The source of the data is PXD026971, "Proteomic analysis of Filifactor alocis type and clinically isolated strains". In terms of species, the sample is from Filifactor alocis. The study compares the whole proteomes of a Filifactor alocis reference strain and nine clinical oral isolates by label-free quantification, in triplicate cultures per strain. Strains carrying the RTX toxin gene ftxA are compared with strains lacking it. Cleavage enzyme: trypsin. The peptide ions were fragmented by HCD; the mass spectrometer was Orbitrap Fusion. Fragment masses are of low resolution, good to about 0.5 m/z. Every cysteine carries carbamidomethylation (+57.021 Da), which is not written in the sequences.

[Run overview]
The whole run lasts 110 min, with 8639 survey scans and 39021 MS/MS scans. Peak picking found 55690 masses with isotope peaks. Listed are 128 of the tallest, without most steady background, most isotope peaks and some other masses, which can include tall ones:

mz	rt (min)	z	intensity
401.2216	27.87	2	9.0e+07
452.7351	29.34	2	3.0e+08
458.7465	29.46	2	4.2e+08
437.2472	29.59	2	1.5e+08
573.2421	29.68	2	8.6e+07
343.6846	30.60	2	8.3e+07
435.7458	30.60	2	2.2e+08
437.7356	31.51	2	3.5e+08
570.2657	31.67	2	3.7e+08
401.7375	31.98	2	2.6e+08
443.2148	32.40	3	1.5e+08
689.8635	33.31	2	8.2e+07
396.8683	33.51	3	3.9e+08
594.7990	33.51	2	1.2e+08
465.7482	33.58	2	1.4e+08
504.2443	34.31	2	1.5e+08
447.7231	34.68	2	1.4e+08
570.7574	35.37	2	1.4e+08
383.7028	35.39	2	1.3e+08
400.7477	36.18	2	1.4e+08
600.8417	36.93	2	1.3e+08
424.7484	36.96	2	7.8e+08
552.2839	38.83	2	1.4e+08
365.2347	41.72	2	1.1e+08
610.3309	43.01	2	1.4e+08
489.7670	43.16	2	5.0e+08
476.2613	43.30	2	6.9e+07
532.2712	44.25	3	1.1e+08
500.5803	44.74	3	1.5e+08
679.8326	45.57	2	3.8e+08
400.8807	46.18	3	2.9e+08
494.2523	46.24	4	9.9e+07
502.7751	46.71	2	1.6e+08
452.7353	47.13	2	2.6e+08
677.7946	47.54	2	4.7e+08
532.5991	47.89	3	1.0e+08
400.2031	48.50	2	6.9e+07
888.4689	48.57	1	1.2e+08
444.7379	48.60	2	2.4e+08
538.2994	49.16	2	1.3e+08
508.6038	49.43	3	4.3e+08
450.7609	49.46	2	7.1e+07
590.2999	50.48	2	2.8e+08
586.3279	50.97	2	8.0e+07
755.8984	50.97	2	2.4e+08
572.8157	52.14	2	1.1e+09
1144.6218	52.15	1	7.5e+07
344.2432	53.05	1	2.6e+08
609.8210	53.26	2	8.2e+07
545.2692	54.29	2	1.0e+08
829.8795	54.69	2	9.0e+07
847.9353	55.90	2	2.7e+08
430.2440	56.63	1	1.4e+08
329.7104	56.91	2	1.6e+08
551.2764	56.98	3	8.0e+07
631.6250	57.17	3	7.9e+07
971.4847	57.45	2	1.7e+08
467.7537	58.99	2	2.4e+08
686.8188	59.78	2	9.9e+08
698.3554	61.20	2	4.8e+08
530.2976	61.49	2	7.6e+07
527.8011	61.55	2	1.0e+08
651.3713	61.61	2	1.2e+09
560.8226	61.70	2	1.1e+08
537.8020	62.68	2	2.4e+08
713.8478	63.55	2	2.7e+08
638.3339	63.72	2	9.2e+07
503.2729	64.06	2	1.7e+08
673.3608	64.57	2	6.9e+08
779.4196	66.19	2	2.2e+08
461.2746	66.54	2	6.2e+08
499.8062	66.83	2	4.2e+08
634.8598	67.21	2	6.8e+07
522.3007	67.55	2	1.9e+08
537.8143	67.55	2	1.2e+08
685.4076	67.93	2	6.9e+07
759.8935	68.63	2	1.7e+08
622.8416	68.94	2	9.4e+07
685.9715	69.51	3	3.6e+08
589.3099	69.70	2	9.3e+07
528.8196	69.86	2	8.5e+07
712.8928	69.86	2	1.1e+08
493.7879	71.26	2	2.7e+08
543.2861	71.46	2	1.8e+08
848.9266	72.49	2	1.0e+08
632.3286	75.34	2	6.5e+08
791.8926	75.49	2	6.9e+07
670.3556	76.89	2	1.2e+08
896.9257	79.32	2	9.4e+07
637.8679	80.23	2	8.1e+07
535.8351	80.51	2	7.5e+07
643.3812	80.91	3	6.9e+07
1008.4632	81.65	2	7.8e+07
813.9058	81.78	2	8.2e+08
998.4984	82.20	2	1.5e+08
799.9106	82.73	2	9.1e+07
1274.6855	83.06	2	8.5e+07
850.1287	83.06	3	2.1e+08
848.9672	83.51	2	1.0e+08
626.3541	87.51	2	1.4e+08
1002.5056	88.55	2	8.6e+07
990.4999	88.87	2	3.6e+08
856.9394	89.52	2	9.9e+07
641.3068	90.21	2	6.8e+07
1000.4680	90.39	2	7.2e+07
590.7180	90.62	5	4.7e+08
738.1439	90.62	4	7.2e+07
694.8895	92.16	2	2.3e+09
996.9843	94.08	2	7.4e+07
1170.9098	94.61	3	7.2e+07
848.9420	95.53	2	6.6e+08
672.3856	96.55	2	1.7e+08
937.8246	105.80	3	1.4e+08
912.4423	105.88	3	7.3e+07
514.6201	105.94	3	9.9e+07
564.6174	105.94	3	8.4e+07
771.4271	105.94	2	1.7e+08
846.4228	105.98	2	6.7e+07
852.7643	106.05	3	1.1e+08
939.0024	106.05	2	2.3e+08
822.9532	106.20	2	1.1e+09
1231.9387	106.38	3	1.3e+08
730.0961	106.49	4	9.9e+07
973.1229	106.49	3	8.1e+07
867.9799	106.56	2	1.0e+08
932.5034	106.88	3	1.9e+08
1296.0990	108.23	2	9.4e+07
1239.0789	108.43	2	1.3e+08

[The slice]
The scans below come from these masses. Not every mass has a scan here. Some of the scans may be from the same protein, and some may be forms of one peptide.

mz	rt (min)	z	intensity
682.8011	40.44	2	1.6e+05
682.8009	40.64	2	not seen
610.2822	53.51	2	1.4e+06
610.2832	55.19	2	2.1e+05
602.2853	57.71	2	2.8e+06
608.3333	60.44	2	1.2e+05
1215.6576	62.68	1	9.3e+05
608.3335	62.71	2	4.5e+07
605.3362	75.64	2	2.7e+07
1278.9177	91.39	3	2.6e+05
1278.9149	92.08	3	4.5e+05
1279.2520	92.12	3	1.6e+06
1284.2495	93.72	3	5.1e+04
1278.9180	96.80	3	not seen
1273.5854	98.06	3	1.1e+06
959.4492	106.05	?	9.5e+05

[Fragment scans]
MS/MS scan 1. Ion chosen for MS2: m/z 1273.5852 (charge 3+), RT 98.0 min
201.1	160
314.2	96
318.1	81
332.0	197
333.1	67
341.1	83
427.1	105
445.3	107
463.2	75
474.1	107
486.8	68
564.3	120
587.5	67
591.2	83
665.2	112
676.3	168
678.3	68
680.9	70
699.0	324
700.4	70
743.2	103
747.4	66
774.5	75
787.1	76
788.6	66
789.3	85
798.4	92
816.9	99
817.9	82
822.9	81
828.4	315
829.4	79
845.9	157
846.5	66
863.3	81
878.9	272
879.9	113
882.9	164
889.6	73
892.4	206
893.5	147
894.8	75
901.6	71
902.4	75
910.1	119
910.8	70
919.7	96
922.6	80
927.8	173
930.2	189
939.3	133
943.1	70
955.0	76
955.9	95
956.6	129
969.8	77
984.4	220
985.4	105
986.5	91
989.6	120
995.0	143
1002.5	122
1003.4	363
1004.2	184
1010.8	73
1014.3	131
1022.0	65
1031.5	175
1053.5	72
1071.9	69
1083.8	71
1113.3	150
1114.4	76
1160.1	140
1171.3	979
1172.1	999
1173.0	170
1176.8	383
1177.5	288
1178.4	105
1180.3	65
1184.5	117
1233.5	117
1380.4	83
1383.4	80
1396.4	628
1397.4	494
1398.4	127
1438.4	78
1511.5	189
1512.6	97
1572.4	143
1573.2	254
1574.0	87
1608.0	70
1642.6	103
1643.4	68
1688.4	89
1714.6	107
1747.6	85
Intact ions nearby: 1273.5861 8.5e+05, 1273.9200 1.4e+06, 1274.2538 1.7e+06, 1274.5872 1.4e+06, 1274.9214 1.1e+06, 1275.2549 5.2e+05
Top candidate: EAMLCAPATDNRMDLFLGVAMDPDAEGVYTTGTSAK
Confidence: 0.99
Could also be: none
Identified fragments:
ion	m/z
y5	463.2
y6	564.3
y7	665.2
y8	828.4
y10	984.4
y12	1184.5
y14	1396.4
y14++	699.0
y15	1511.5
y16	1642.6
y26++	1380.4
y30++	1572.4
y31++	1608.0
b3	332.0
b6	676.3
b18++	1004.2
b19++	1053.5
b3-H2O	314.2
b4-H2O	427.1
b18-H2O++	995.0
b2 or y2-NH3	201.1
b4 or y5-H2O	445.3
y11 or y22-H2O++	1113.3
y8 M+1	829.4
y10 M+1	985.4
y14 M+1	1397.4
y15 M+1	1512.6
y16 M+1	1643.4

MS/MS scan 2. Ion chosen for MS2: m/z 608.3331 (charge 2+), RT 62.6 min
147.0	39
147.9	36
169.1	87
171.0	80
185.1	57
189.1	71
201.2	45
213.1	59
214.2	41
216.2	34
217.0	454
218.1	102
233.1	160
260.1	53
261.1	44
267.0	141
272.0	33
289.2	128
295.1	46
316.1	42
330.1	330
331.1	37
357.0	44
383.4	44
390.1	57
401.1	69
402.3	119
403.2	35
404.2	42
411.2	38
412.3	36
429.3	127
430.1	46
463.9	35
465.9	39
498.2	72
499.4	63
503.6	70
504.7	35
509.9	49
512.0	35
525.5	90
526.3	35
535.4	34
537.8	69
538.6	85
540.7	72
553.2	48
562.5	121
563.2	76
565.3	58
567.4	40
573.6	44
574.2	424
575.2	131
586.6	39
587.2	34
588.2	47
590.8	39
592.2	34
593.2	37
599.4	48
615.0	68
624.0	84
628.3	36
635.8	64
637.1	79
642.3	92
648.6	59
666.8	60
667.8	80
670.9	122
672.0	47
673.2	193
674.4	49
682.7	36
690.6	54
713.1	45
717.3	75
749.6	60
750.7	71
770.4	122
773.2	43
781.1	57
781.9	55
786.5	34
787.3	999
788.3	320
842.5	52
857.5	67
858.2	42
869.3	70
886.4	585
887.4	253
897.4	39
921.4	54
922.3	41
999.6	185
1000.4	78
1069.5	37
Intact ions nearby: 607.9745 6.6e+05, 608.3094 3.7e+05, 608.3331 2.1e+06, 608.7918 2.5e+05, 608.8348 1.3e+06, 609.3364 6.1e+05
Top candidate: TDIVNVGDIAAK
Confidence: 0.99
Could also be: none
Identified fragments:
ion	m/z
y1	147.0
y2	218.1
y3	289.2
y4	402.3
y6	574.2
y7	673.2
y8	787.3
y9	886.4
y10	999.6
b2	217.0
b3	330.1
b4	429.3
b6	642.3
b11	1069.5
y8-NH3	770.4
b4-H2O	411.2
a2	189.1
a4	401.1
y4 M+1	403.2
b4 M+1	430.1
y6 M+1	575.2
y7 M+1	674.4
y8 M+1	788.3
y9 M+1	887.4
y10 M+1	1000.4

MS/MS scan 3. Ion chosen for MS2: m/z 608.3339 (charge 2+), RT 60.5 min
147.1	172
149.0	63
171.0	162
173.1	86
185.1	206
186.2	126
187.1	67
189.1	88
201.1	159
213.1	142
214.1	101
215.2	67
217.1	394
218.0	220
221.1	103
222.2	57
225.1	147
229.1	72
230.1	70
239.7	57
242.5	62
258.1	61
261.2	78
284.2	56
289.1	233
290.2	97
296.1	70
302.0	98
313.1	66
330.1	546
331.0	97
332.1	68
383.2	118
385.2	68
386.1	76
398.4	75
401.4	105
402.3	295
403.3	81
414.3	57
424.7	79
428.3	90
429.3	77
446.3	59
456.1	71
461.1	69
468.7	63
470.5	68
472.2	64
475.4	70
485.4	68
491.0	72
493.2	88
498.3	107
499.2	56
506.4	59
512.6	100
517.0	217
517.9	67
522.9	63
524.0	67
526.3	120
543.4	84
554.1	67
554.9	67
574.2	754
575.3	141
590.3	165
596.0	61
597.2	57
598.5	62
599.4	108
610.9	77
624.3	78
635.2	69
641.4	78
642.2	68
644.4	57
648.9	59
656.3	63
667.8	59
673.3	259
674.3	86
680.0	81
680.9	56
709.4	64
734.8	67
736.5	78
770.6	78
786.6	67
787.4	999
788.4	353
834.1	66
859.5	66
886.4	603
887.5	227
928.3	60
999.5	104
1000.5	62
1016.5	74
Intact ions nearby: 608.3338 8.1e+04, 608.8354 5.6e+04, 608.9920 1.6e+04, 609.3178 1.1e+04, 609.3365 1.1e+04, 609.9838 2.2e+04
The same precursor as scan 2, but 2 min earlier. The peaks in common include that scan's y1, y3, y4, y6, y7, y8, y9 and y10.
Top candidate: TDIVNVGDIAAK
Confidence: 0.99
Could also be: none
Identified fragments:
ion	m/z
y1	147.1
y3	289.1
y4	402.3
y6	574.2
y7	673.3
y8	787.4
y9	886.4
y10	999.5
b2	217.1
b3	330.1
y2-NH3	201.1
y7-NH3	656.3
b6-H2O	624.3
a2	189.1
a3	302.0
precursor-H2O++	599.4
y4 M+1	403.3
y6 M+1	575.3
y7 M+1	674.3
y8 M+1	788.4
y9 M+1	887.5
y10 M+1	1000.5

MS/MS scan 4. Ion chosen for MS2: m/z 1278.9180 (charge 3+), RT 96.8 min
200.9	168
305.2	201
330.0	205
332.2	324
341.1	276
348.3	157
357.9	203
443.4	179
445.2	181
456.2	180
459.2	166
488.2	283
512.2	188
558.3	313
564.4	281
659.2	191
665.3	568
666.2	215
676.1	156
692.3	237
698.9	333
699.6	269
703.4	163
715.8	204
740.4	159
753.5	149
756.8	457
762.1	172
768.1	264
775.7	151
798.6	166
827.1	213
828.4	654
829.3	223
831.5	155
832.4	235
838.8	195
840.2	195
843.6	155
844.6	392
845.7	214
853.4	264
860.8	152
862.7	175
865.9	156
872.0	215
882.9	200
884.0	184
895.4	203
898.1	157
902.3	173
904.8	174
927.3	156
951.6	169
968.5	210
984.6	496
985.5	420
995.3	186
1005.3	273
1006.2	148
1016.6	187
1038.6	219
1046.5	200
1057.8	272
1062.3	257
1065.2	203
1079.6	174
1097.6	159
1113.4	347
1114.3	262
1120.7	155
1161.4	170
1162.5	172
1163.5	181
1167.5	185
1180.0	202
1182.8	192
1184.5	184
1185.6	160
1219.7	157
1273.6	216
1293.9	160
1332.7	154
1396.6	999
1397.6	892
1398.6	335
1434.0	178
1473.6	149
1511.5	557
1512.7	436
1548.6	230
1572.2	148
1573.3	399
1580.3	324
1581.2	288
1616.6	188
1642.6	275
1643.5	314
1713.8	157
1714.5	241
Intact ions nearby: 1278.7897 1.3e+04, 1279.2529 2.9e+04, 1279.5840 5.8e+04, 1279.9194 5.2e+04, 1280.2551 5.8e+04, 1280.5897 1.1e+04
Compared with scan 1, this peptide measures about 16.00 Da heavier. Shared peaks include scan 1's y7, y8, y10, y12, y14, y14++, y15 and y16. Moved by the same mass, divided by the ion's charge: that scan's y30++ to 1580.3.
Top candidate: EAMLCAPATDNRM(+15.99)DLFLGVAMDPDAEGVYTTGTSAK
Confidence: 0.55
Could also be: EAM(+15.99)LCAPATDNRMDLFLGVAMDPDAEGVYTTGTSAK (confidence 0.40)
These differ only in where the modification sits.
Identified fragments (first sequence):
ion	m/z
y3	305.2
y6	564.4
y7	665.3
y8	828.4
y10	984.6
y11	1113.4
y12	1184.5
y14	1396.6
y14++	698.9
y15	1511.5
y16	1642.6
y17	1713.8
y23++	1180.0
y30++	1580.3
b3	332.2
b4	445.2
b6	676.1
b15++	853.4
b21++	1162.5
y12-NH3	1167.5
y7 M+1	666.2
y8 M+1	829.3
y11 M+1	1114.3
y12 M+1	1185.6
y14 M+1	1397.6
y15 M+1	1512.7
y16 M+1	1643.5

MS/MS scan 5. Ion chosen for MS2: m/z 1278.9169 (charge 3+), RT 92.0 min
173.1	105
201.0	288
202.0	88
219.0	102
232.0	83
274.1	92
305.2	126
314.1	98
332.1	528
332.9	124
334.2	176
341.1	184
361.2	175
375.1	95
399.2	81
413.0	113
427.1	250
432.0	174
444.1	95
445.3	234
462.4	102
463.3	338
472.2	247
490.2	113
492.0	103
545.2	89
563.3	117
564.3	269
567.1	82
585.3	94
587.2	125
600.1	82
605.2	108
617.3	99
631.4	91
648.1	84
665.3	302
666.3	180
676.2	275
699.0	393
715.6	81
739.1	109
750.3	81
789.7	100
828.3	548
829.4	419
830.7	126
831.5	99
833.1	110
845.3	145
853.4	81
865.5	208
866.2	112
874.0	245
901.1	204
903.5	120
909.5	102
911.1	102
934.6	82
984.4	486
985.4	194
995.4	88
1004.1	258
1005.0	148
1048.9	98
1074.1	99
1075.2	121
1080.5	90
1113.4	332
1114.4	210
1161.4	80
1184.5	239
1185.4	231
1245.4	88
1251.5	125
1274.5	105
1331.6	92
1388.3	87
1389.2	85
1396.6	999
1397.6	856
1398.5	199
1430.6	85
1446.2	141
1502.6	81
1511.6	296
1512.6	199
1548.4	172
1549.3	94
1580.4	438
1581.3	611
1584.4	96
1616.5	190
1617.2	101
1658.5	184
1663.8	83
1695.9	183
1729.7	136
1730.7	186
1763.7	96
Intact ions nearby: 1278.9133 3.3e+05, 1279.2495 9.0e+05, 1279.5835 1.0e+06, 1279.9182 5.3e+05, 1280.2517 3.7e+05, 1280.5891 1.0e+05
Against scan 1, the neutral mass is about 16.00 Da heavier. Shared peaks include scan 1's y6, y7, y8, y10, y12, y14, y14++ and y15. Moved by the same mass, divided by the ion's charge: scan 1's y16 to 1658.5, y26++ to 1388.3, y30++ to 1580.4.
Top candidate: EAMLCAPATDNRMDLFLGVAM(+15.99)DPDAEGVYTTGTSAK
Confidence: 0.95
Could also be: none
Identified fragments:
ion	m/z
y3	305.2
y5	463.3
y6	564.3
y7	665.3
y8	828.3
y10	984.4
y11	1113.4
y12	1184.5
y14	1396.6
y14++	699.0
y15	1511.6
y16	1658.5
y17	1729.7
y17++	865.5
y26++	1388.3
y30++	1580.4
y32++	1695.9
b2	201.0
b3	332.1
b5	605.2
b6	676.2
b15++	845.3
b18++	1004.1
b3-H2O	314.1
b4-H2O	427.1
b5-H2O	587.2
a2	173.1
b4 or y5-H2O	445.3
y10 M+1	985.4
y11 M+1	1114.4
y14 M+1	1397.6
y15 M+1	1512.6

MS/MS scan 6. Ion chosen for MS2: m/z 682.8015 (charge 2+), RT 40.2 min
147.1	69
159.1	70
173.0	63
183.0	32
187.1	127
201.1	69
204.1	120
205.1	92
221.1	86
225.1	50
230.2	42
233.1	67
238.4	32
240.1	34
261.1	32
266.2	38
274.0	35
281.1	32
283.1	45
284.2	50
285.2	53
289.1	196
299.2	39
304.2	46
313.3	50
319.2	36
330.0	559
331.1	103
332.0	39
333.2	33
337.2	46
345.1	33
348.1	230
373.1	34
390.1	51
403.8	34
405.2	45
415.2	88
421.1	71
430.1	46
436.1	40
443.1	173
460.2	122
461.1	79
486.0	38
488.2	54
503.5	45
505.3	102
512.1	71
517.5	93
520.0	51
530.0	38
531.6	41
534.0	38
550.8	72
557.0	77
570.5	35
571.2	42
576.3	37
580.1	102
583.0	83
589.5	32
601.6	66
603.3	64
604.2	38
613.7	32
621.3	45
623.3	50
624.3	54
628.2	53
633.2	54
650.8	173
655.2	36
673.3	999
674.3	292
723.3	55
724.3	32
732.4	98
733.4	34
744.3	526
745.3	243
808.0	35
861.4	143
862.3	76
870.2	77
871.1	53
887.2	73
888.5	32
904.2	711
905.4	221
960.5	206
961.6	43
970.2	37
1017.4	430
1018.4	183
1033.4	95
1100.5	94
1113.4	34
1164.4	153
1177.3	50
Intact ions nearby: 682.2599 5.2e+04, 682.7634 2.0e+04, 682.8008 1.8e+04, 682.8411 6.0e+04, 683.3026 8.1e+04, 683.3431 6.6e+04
Top candidate: EAM(+15.99)LCAPATDNR
Confidence: 0.99
Could also be: none
Identified fragments:
ion	m/z
y2	289.1
y4	505.3
y5	576.3
y6	673.3
y7	744.3
y8	904.2
y9	1017.4
y10	1164.4
y10++	583.0
b2	201.1
b3	348.1
b5	621.3
y4-NH3	488.2
y6-H2O	655.2
b2-H2O	183.0
b3-H2O	330.0
b4-H2O	443.1
a2	173.0
y6 M+1	674.3
y7 M+1	745.3
y8 M+1	905.4
y9 M+1	1018.4

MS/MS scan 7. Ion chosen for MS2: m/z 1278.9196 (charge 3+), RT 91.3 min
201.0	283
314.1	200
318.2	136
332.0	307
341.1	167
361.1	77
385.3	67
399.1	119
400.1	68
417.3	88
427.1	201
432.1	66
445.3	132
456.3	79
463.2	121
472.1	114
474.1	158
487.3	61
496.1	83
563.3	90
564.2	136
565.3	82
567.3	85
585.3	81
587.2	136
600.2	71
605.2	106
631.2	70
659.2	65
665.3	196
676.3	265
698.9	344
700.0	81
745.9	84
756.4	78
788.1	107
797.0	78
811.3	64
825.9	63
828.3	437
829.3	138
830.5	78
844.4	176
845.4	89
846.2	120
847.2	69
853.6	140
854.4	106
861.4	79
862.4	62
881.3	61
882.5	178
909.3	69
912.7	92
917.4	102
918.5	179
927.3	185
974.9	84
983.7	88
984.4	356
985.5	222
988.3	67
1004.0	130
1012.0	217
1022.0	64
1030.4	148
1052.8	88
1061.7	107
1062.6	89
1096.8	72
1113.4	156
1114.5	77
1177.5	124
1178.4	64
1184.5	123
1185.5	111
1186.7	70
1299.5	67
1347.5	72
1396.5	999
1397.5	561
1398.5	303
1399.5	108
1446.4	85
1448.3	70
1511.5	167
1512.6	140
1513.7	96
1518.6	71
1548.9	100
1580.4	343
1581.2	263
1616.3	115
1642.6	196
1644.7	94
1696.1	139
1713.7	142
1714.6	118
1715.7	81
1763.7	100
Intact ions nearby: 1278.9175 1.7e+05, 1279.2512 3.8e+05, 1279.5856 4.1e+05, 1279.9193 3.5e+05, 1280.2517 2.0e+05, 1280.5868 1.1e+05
The same precursor as scan 5. A modification may sit on another residue here, which would move the fragments between the two sites. The peaks in common include that scan's y10, y11, y12, y14, y14++, y15, y30++ and y32++.
Top candidate: EAMLCAPATDNRM(+15.99)DLFLGVAMDPDAEGVYTTGTSAK
Confidence: 0.95
Could also be: none
Identified fragments:
ion	m/z
y5	463.2
y6	564.2
y7	665.3
y8	828.3
y10	984.4
y11	1113.4
y12	1184.5
y13	1299.5
y14	1396.5
y14++	698.9
y15	1511.5
y15++	756.4
y16	1642.6
y17	1713.7
y30++	1580.4
y32++	1696.1
b2	201.0
b3	332.0
b5	605.2
b6	676.3
b14++	797.0
b18++	1012.0
b19++	1061.7
y8-NH3	811.3
y9-H2O	909.3
b3-H2O	314.1
b4-H2O	427.1
b5-H2O	587.2
a9	917.4
y9 or b9-H2O	927.3
y8 M+1	829.3
y10 M+1	985.5
y11 M+1	1114.5
y12 M+1	1185.5
y14 M+1	1397.5
y15 M+1	1512.6
y17 M+1	1714.6

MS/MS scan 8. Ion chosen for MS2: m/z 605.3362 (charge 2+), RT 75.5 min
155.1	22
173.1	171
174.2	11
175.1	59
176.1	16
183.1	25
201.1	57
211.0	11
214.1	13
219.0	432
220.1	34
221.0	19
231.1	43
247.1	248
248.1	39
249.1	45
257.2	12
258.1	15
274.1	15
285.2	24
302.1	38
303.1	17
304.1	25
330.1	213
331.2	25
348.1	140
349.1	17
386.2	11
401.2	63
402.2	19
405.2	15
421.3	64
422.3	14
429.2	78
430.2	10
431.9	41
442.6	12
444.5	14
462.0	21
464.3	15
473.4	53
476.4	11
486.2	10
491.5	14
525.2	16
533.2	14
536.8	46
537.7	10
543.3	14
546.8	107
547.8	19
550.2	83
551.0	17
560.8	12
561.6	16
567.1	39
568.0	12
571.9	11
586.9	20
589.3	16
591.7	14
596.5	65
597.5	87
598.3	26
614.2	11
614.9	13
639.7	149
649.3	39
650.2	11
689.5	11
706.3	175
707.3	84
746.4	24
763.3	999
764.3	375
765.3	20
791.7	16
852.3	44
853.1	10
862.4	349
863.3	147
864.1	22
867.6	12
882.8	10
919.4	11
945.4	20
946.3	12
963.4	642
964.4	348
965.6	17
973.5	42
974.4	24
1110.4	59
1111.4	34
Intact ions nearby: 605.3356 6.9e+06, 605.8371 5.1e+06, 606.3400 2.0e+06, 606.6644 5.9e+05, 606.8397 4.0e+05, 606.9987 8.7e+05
Top candidate: VFTVGGVQ(+0.98)FVR
Confidence: 0.95
Could also be: none
Identified fragments:
ion	m/z
y1	175.1
y3	421.3
y4	550.2
y5	649.3
y6	706.3
y7	763.3
y8	862.4
y8++	431.9
y9	963.4
y10	1110.4
b2	247.1
b3	348.1
y9-H2O	945.4
y10-H2O++	546.8
b3-H2O	330.1
b4-H2O	429.2
a2	219.0
y3 M+1	422.3
b4-H2O M+1	430.2
y4 M+1	551.0
y5 M+1	650.2
y6 M+1	707.3
y7 M+1	764.3
y8 M+1	863.3
y9-H2O M+1	946.3
y9 M+1	964.4
y10 M+1	1111.4

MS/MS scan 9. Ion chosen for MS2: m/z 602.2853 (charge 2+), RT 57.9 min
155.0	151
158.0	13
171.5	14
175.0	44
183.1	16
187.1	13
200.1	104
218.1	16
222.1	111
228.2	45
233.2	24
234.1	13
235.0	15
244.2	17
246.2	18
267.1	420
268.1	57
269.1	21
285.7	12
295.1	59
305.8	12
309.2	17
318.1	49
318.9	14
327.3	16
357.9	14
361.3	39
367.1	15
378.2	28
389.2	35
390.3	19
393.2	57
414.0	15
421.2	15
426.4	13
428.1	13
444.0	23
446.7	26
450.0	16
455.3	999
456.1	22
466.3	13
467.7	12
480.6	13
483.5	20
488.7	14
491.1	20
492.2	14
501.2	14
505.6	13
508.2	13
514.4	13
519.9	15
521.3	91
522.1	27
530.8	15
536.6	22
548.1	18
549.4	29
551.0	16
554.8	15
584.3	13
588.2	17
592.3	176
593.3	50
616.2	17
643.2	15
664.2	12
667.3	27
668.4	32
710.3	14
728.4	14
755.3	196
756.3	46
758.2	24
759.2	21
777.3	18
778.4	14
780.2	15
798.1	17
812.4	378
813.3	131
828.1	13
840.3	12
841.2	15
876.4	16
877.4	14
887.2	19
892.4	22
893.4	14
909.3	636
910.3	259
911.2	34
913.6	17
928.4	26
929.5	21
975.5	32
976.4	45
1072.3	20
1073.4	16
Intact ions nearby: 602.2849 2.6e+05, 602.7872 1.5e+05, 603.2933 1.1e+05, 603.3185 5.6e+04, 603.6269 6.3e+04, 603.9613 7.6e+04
Top candidate: MYPGYAQAFR
Confidence: 0.99
Could also be: none
Identified fragments:
ion	m/z
y1	175.0
y3	393.2
y4	521.3
y5	592.3
y6	755.3
y6++	378.2
y7	812.4
y8	909.3
y8++	455.3
b2	295.1
y8-NH3	892.4
a2	267.1
y4 M+1	522.1
y6 M+1	756.3
y7 M+1	813.3
y8-NH3 M+1	893.4
y8 M+1	910.3

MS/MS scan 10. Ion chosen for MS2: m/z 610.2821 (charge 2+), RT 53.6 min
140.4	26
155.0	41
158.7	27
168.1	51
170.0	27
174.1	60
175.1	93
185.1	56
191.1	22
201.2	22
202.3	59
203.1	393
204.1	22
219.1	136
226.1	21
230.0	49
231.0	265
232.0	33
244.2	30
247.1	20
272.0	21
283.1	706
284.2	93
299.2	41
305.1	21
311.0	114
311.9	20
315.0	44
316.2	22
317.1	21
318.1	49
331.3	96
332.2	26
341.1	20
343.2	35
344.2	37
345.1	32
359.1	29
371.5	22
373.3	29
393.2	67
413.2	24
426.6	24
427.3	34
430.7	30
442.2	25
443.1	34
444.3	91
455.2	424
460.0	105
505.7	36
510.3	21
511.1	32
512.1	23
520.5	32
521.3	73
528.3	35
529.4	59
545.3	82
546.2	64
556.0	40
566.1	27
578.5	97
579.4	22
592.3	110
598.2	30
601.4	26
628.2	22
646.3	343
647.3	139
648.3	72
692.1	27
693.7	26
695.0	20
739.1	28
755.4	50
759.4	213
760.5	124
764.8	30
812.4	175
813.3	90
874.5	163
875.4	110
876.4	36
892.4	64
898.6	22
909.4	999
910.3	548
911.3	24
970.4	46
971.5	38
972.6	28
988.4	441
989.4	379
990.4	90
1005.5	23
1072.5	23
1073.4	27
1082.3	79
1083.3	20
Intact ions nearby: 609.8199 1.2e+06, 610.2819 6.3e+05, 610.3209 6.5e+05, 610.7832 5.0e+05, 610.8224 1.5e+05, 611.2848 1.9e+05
Against scan 9, this peptide measures about 15.99 Da heavier. Recurring here: scan 9's y1, y3, y4, y5, y6, y7, y8 and y8++. Shifted by that mass: scan 9's b2 to 311.0.
Top candidate: M(+15.99)YPGYAQAFR
Confidence: 0.99
Could also be: none
Identified fragments:
ion	m/z
y1	175.1
y3	393.2
y4	521.3
y5	592.3
y6	755.4
y7	812.4
y8	909.4
y8++	455.2
y9	1072.5
b2	311.0
b5	628.2
y8-NH3	892.4
a2	283.1
y7 M+1	813.3
y8 M+1	910.3

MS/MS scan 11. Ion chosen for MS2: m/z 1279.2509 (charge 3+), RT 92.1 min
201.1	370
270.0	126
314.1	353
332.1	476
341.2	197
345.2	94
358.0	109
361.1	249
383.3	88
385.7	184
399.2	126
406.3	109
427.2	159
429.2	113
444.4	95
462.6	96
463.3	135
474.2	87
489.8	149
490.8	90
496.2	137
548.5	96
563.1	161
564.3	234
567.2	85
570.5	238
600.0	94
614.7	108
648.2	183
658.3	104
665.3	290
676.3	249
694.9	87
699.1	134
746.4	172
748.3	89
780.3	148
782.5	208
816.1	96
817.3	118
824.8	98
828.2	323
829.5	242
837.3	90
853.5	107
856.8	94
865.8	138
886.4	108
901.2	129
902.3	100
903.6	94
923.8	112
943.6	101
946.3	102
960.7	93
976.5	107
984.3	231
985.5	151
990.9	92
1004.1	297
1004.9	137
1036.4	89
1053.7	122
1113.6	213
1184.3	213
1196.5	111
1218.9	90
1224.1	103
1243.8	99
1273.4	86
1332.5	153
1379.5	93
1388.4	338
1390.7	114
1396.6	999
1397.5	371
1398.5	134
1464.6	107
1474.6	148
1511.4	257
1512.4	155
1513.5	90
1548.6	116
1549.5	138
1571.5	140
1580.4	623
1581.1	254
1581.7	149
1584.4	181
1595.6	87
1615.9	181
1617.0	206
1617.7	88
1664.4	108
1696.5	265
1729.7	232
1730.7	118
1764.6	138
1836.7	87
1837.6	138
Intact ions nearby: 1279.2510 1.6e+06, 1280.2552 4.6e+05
Top candidate: EAMLCAPATDNRMDLFLGVAM(+15.99)DPDAEGVYTTGTSAK at M+1
Confidence: 0.95
Could also be: none
Identified fragments:
ion	m/z
y4	406.3
y5	463.3
y6	564.3
y7	665.3
y8	828.2
y10	984.3
y11	1113.6
y14	1396.6
y17	1729.7
y19++	943.6
y26++	1388.4
y30++	1580.4
y31++	1615.9
b2	201.1
b3	332.1
b6	676.3
b16	1836.7
b18++	1004.1
b19++	1053.7
b3-H2O	314.1
b4-H2O	427.2
y7-NH3 or a6	648.2
y10 M+1	985.5
y14 M+1	1397.5
y17 M+1	1730.7

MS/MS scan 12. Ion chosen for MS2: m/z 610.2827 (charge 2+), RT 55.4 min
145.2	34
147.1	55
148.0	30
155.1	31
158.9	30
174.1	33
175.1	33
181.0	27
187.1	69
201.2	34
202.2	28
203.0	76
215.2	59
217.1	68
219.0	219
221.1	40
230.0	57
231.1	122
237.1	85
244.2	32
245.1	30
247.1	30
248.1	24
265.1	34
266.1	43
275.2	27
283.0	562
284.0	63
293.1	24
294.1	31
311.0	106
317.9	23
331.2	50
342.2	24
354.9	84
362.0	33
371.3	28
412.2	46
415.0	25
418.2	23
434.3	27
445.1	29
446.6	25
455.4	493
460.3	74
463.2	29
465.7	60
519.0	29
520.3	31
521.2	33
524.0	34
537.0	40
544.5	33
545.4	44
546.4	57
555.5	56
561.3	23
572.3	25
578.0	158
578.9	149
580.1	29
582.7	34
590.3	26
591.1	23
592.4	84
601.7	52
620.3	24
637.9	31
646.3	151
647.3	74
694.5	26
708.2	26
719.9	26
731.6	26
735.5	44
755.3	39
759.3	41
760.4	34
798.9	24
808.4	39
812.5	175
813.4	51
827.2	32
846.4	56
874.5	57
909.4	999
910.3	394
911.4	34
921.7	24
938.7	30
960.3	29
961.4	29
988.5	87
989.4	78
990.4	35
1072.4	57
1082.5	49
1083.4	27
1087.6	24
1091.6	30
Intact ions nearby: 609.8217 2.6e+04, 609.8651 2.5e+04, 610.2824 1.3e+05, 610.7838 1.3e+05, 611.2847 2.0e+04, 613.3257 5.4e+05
Same precursor as scan 10, but 2 min later. Recurring here: that scan's b2, y1, y4, y5, y7, y8, y8++ and y9.
Top candidate: M(+15.99)YPGYAQAFR
Confidence: 0.99
Could also be: none
Identified fragments:
ion	m/z
y1	175.1
y4	521.2
y5	592.4
y7	812.5
y8	909.4
y8++	455.4
y9	1072.4
b2	311.0
b7	827.2
b2-H2O	293.1
a2	283.0
y7 M+1	813.4
y8 M+1	910.3

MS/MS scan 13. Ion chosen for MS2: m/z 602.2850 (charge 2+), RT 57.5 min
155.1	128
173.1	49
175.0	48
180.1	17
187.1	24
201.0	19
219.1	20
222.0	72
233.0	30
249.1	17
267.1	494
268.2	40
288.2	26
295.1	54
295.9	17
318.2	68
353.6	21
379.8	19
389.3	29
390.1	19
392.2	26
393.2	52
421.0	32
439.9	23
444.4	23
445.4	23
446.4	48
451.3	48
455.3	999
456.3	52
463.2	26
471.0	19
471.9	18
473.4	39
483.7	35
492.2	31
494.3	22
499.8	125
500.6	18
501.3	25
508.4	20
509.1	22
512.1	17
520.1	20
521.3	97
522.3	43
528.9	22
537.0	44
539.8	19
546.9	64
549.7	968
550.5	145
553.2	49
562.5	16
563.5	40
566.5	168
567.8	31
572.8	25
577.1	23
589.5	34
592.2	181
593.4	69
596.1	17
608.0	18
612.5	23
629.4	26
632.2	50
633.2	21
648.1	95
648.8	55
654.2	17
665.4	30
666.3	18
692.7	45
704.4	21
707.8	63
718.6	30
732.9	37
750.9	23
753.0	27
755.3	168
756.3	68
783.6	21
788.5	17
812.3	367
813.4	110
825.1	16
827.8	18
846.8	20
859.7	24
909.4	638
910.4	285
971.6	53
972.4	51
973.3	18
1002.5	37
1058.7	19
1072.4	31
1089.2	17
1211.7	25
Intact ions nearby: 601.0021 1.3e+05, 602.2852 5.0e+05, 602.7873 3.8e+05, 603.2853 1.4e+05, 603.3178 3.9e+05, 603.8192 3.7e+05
The same precursor as scan 9 and at about the same time. Recurring here: scan 9's y1, y3, y4, y5, y6, y7, y8 and y8++.
Top candidate: MYPGYAQAFR
Confidence: 0.99
Could also be: none
Identified fragments:
ion	m/z
y1	175.0
y3	393.2
y4	521.3
y5	592.2
y6	755.3
y7	812.3
y8	909.4
y8++	455.3
y9	1072.4
b2	295.1
b3	392.2
a2	267.1
a4	421.0
y4 M+1	522.3
y6 M+1	756.3
y7 M+1	813.4
y8 M+1	910.4

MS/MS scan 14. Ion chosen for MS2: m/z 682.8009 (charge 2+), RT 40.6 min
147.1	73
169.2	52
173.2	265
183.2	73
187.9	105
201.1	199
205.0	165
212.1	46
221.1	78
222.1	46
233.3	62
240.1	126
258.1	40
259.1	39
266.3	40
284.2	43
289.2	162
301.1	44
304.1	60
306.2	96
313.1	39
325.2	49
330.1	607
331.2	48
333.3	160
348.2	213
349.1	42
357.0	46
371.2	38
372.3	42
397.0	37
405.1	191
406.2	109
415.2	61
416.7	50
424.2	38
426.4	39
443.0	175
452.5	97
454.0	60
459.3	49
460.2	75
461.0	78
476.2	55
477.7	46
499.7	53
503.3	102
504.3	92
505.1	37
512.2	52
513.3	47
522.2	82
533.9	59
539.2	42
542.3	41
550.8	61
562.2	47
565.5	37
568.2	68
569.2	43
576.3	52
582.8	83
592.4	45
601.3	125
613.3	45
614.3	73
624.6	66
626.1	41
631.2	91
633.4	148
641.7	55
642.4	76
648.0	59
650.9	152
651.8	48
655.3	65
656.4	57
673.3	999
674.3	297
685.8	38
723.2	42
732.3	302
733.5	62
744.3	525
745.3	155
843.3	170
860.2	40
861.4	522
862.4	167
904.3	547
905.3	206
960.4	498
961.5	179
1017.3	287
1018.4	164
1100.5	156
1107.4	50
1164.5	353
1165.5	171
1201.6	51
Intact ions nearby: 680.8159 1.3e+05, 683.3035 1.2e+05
The same precursor as scan 6 and at about the same time. The peaks in common include scan 6's b3, y2, y5, y6, y7, y8, y10 and y10++.
Top candidate: EAM(+15.99)LCAPATDNR
Confidence: 0.99
Could also be: none
Identified fragments:
ion	m/z
y2	289.2
y5	576.3
y6	673.3
y7	744.3
y8	904.3
y10	1164.5
y10++	582.8
b2	201.1
b3	348.2
b9	961.5
y6-H2O	655.3
b2-H2O	183.2
b3-H2O	330.1
a2	173.2
y7 M+1	745.3
y8 M+1	905.3
y10 M+1	1165.5

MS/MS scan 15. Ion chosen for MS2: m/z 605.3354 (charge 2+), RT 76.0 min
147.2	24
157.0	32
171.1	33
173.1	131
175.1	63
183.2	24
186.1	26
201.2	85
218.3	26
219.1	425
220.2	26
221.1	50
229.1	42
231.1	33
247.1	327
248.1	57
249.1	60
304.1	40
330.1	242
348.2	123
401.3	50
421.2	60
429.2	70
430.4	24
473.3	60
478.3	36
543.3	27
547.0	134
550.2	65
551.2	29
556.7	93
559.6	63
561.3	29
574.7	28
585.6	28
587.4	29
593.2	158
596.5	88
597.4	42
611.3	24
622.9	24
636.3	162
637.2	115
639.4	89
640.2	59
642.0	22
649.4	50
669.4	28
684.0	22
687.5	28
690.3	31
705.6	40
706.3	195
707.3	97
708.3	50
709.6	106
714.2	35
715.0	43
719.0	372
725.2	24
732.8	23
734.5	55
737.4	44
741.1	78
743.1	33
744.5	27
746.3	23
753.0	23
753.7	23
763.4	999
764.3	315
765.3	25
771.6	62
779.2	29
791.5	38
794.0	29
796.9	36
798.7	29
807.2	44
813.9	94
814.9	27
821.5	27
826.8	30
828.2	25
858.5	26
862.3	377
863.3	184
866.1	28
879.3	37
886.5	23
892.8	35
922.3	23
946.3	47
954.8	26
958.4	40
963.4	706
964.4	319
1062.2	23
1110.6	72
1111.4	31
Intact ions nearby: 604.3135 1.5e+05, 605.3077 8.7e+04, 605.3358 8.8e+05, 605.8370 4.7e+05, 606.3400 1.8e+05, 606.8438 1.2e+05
Same precursor as scan 8 and at about the same time. Recurring here: that scan's y3, y4, y5, y6, y7, y8, y9 and y10.
Top candidate: VFTVGGVQ(+0.98)FVR
Confidence: 0.99
Could also be: none
Identified fragments:
ion	m/z
y1	175.1
y3	421.2
y4	550.2
y5	649.4
y6	706.3
y7	763.4
y8	862.3
y9	963.4
y10	1110.6
b2	247.1
b3	348.2
b6	561.3
y10-H2O++	547.0
b2-H2O	229.1
b3-H2O	330.1
b4-H2O	429.2
b6-H2O	543.3
a2	219.1
precursor-H2O++	596.5
b4-H2O M+1	430.4
y4 M+1	551.2
y6 M+1	707.3
y7 M+1	764.3
y8 M+1	863.3
y9 M+1	964.4
y10 M+1	1111.4

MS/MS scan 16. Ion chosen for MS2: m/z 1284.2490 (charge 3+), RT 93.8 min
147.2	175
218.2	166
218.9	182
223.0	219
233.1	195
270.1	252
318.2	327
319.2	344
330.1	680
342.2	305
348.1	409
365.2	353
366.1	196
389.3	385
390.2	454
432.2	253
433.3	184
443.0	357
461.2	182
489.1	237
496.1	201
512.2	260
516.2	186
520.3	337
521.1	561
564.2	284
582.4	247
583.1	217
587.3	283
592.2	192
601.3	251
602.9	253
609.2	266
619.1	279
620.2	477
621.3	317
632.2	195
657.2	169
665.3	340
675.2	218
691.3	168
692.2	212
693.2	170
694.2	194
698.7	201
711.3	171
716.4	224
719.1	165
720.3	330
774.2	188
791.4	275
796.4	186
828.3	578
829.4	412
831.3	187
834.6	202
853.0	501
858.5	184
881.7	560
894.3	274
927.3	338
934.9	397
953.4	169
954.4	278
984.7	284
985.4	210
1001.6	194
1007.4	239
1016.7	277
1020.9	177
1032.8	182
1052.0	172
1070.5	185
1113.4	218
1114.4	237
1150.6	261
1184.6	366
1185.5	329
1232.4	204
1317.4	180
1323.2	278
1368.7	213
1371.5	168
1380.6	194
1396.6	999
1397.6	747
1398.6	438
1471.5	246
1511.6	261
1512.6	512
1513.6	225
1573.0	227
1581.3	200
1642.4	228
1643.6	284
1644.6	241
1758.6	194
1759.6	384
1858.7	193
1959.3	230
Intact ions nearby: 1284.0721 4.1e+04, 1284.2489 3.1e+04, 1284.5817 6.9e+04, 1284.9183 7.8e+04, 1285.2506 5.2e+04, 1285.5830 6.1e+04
Against scan 7, the neutral mass is about 15.99 Da heavier. Shared peaks include that scan's y6, y7, y8, y11, y12, y14, y14++ and y15. Shifted by that mass: scan 7's b3 to 348.1, b6 to 692.2.
Top candidate: EAM(+15.99)LCAPATDNRMDLFLGVAM(+15.99)DPDAEGVYTTGTSAK
Confidence: 0.55
Could also be: EAM(+15.99)LCAPATDNRM(+15.99)DLFLGVAMDPDAEGVYTTGTSAK (confidence 0.40)
These differ only in where the modification sits.
Identified fragments (first sequence):
ion	m/z
y1	147.2
y2	218.2
y6	564.2
y7	665.3
y8	828.3
y9	927.3
y11	1113.4
y12	1184.6
y14	1396.6
y14++	698.7
y15	1511.6
b3	348.1
b4	461.2
b6	692.2
b28++	1512.6
b3-H2O	330.1
y12 M+1	1185.5
y14 M+1	1397.6

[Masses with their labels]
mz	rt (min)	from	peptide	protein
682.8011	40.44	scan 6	EAM(+15.99)LCAPATDNR	Uncharacterized protein (D6GQ22)
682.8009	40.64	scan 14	EAM(+15.99)LCAPATDNR	Uncharacterized protein (D6GQ22)
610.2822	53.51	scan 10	M(+15.99)YPGYAQAFR	Uncharacterized protein (D6GQ22)
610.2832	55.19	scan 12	M(+15.99)YPGYAQAFR	Uncharacterized protein (D6GQ22)
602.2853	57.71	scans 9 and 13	MYPGYAQAFR	Uncharacterized protein (D6GQ22)
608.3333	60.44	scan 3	TDIVNVGDIAAK	Uncharacterized protein (D6GQ22)
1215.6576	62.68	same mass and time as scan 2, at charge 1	TDIVNVGDIAAK	Uncharacterized protein (D6GQ22)
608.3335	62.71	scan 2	TDIVNVGDIAAK	Uncharacterized protein (D6GQ22)
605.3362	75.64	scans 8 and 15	VFTVGGVQ(+0.98)FVR	Uncharacterized protein (D6GQ22)
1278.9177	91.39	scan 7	EAMLCAPATDNRM(+15.99)DLFLGVAMDPDAEGVYTTGTSAK	Uncharacterized protein (D6GQ22)
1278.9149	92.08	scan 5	EAMLCAPATDNRMDLFLGVAM(+15.99)DPDAEGVYTTGTSAK	Uncharacterized protein (D6GQ22)
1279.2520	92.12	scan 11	EAMLCAPATDNRMDLFLGVAM(+15.99)DPDAEGVYTTGTSAK at M+1	Uncharacterized protein (D6GQ22)
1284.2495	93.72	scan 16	EAM(+15.99)LCAPATDNRMDLFLGVAM(+15.99)DPDAEGVYTTGTSAK (site uncertain)	Uncharacterized protein (D6GQ22)
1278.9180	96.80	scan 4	EAMLCAPATDNRM(+15.99)DLFLGVAMDPDAEGVYTTGTSAK (site uncertain)	Uncharacterized protein (D6GQ22)
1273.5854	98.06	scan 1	EAMLCAPATDNRMDLFLGVAMDPDAEGVYTTGTSAK	Uncharacterized protein (D6GQ22)
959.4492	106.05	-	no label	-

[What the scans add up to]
- Scans 1, 2, 3, 4, 5, 6, 7, 8, 9, 10, 11, 12, 13, 14, 15 and 16: 5 peptides of Uncharacterized protein (HMPREF0389_00797, D6GQ22). These scans cover residues 146-167, 222-232 and 249-284 of its 326 residues.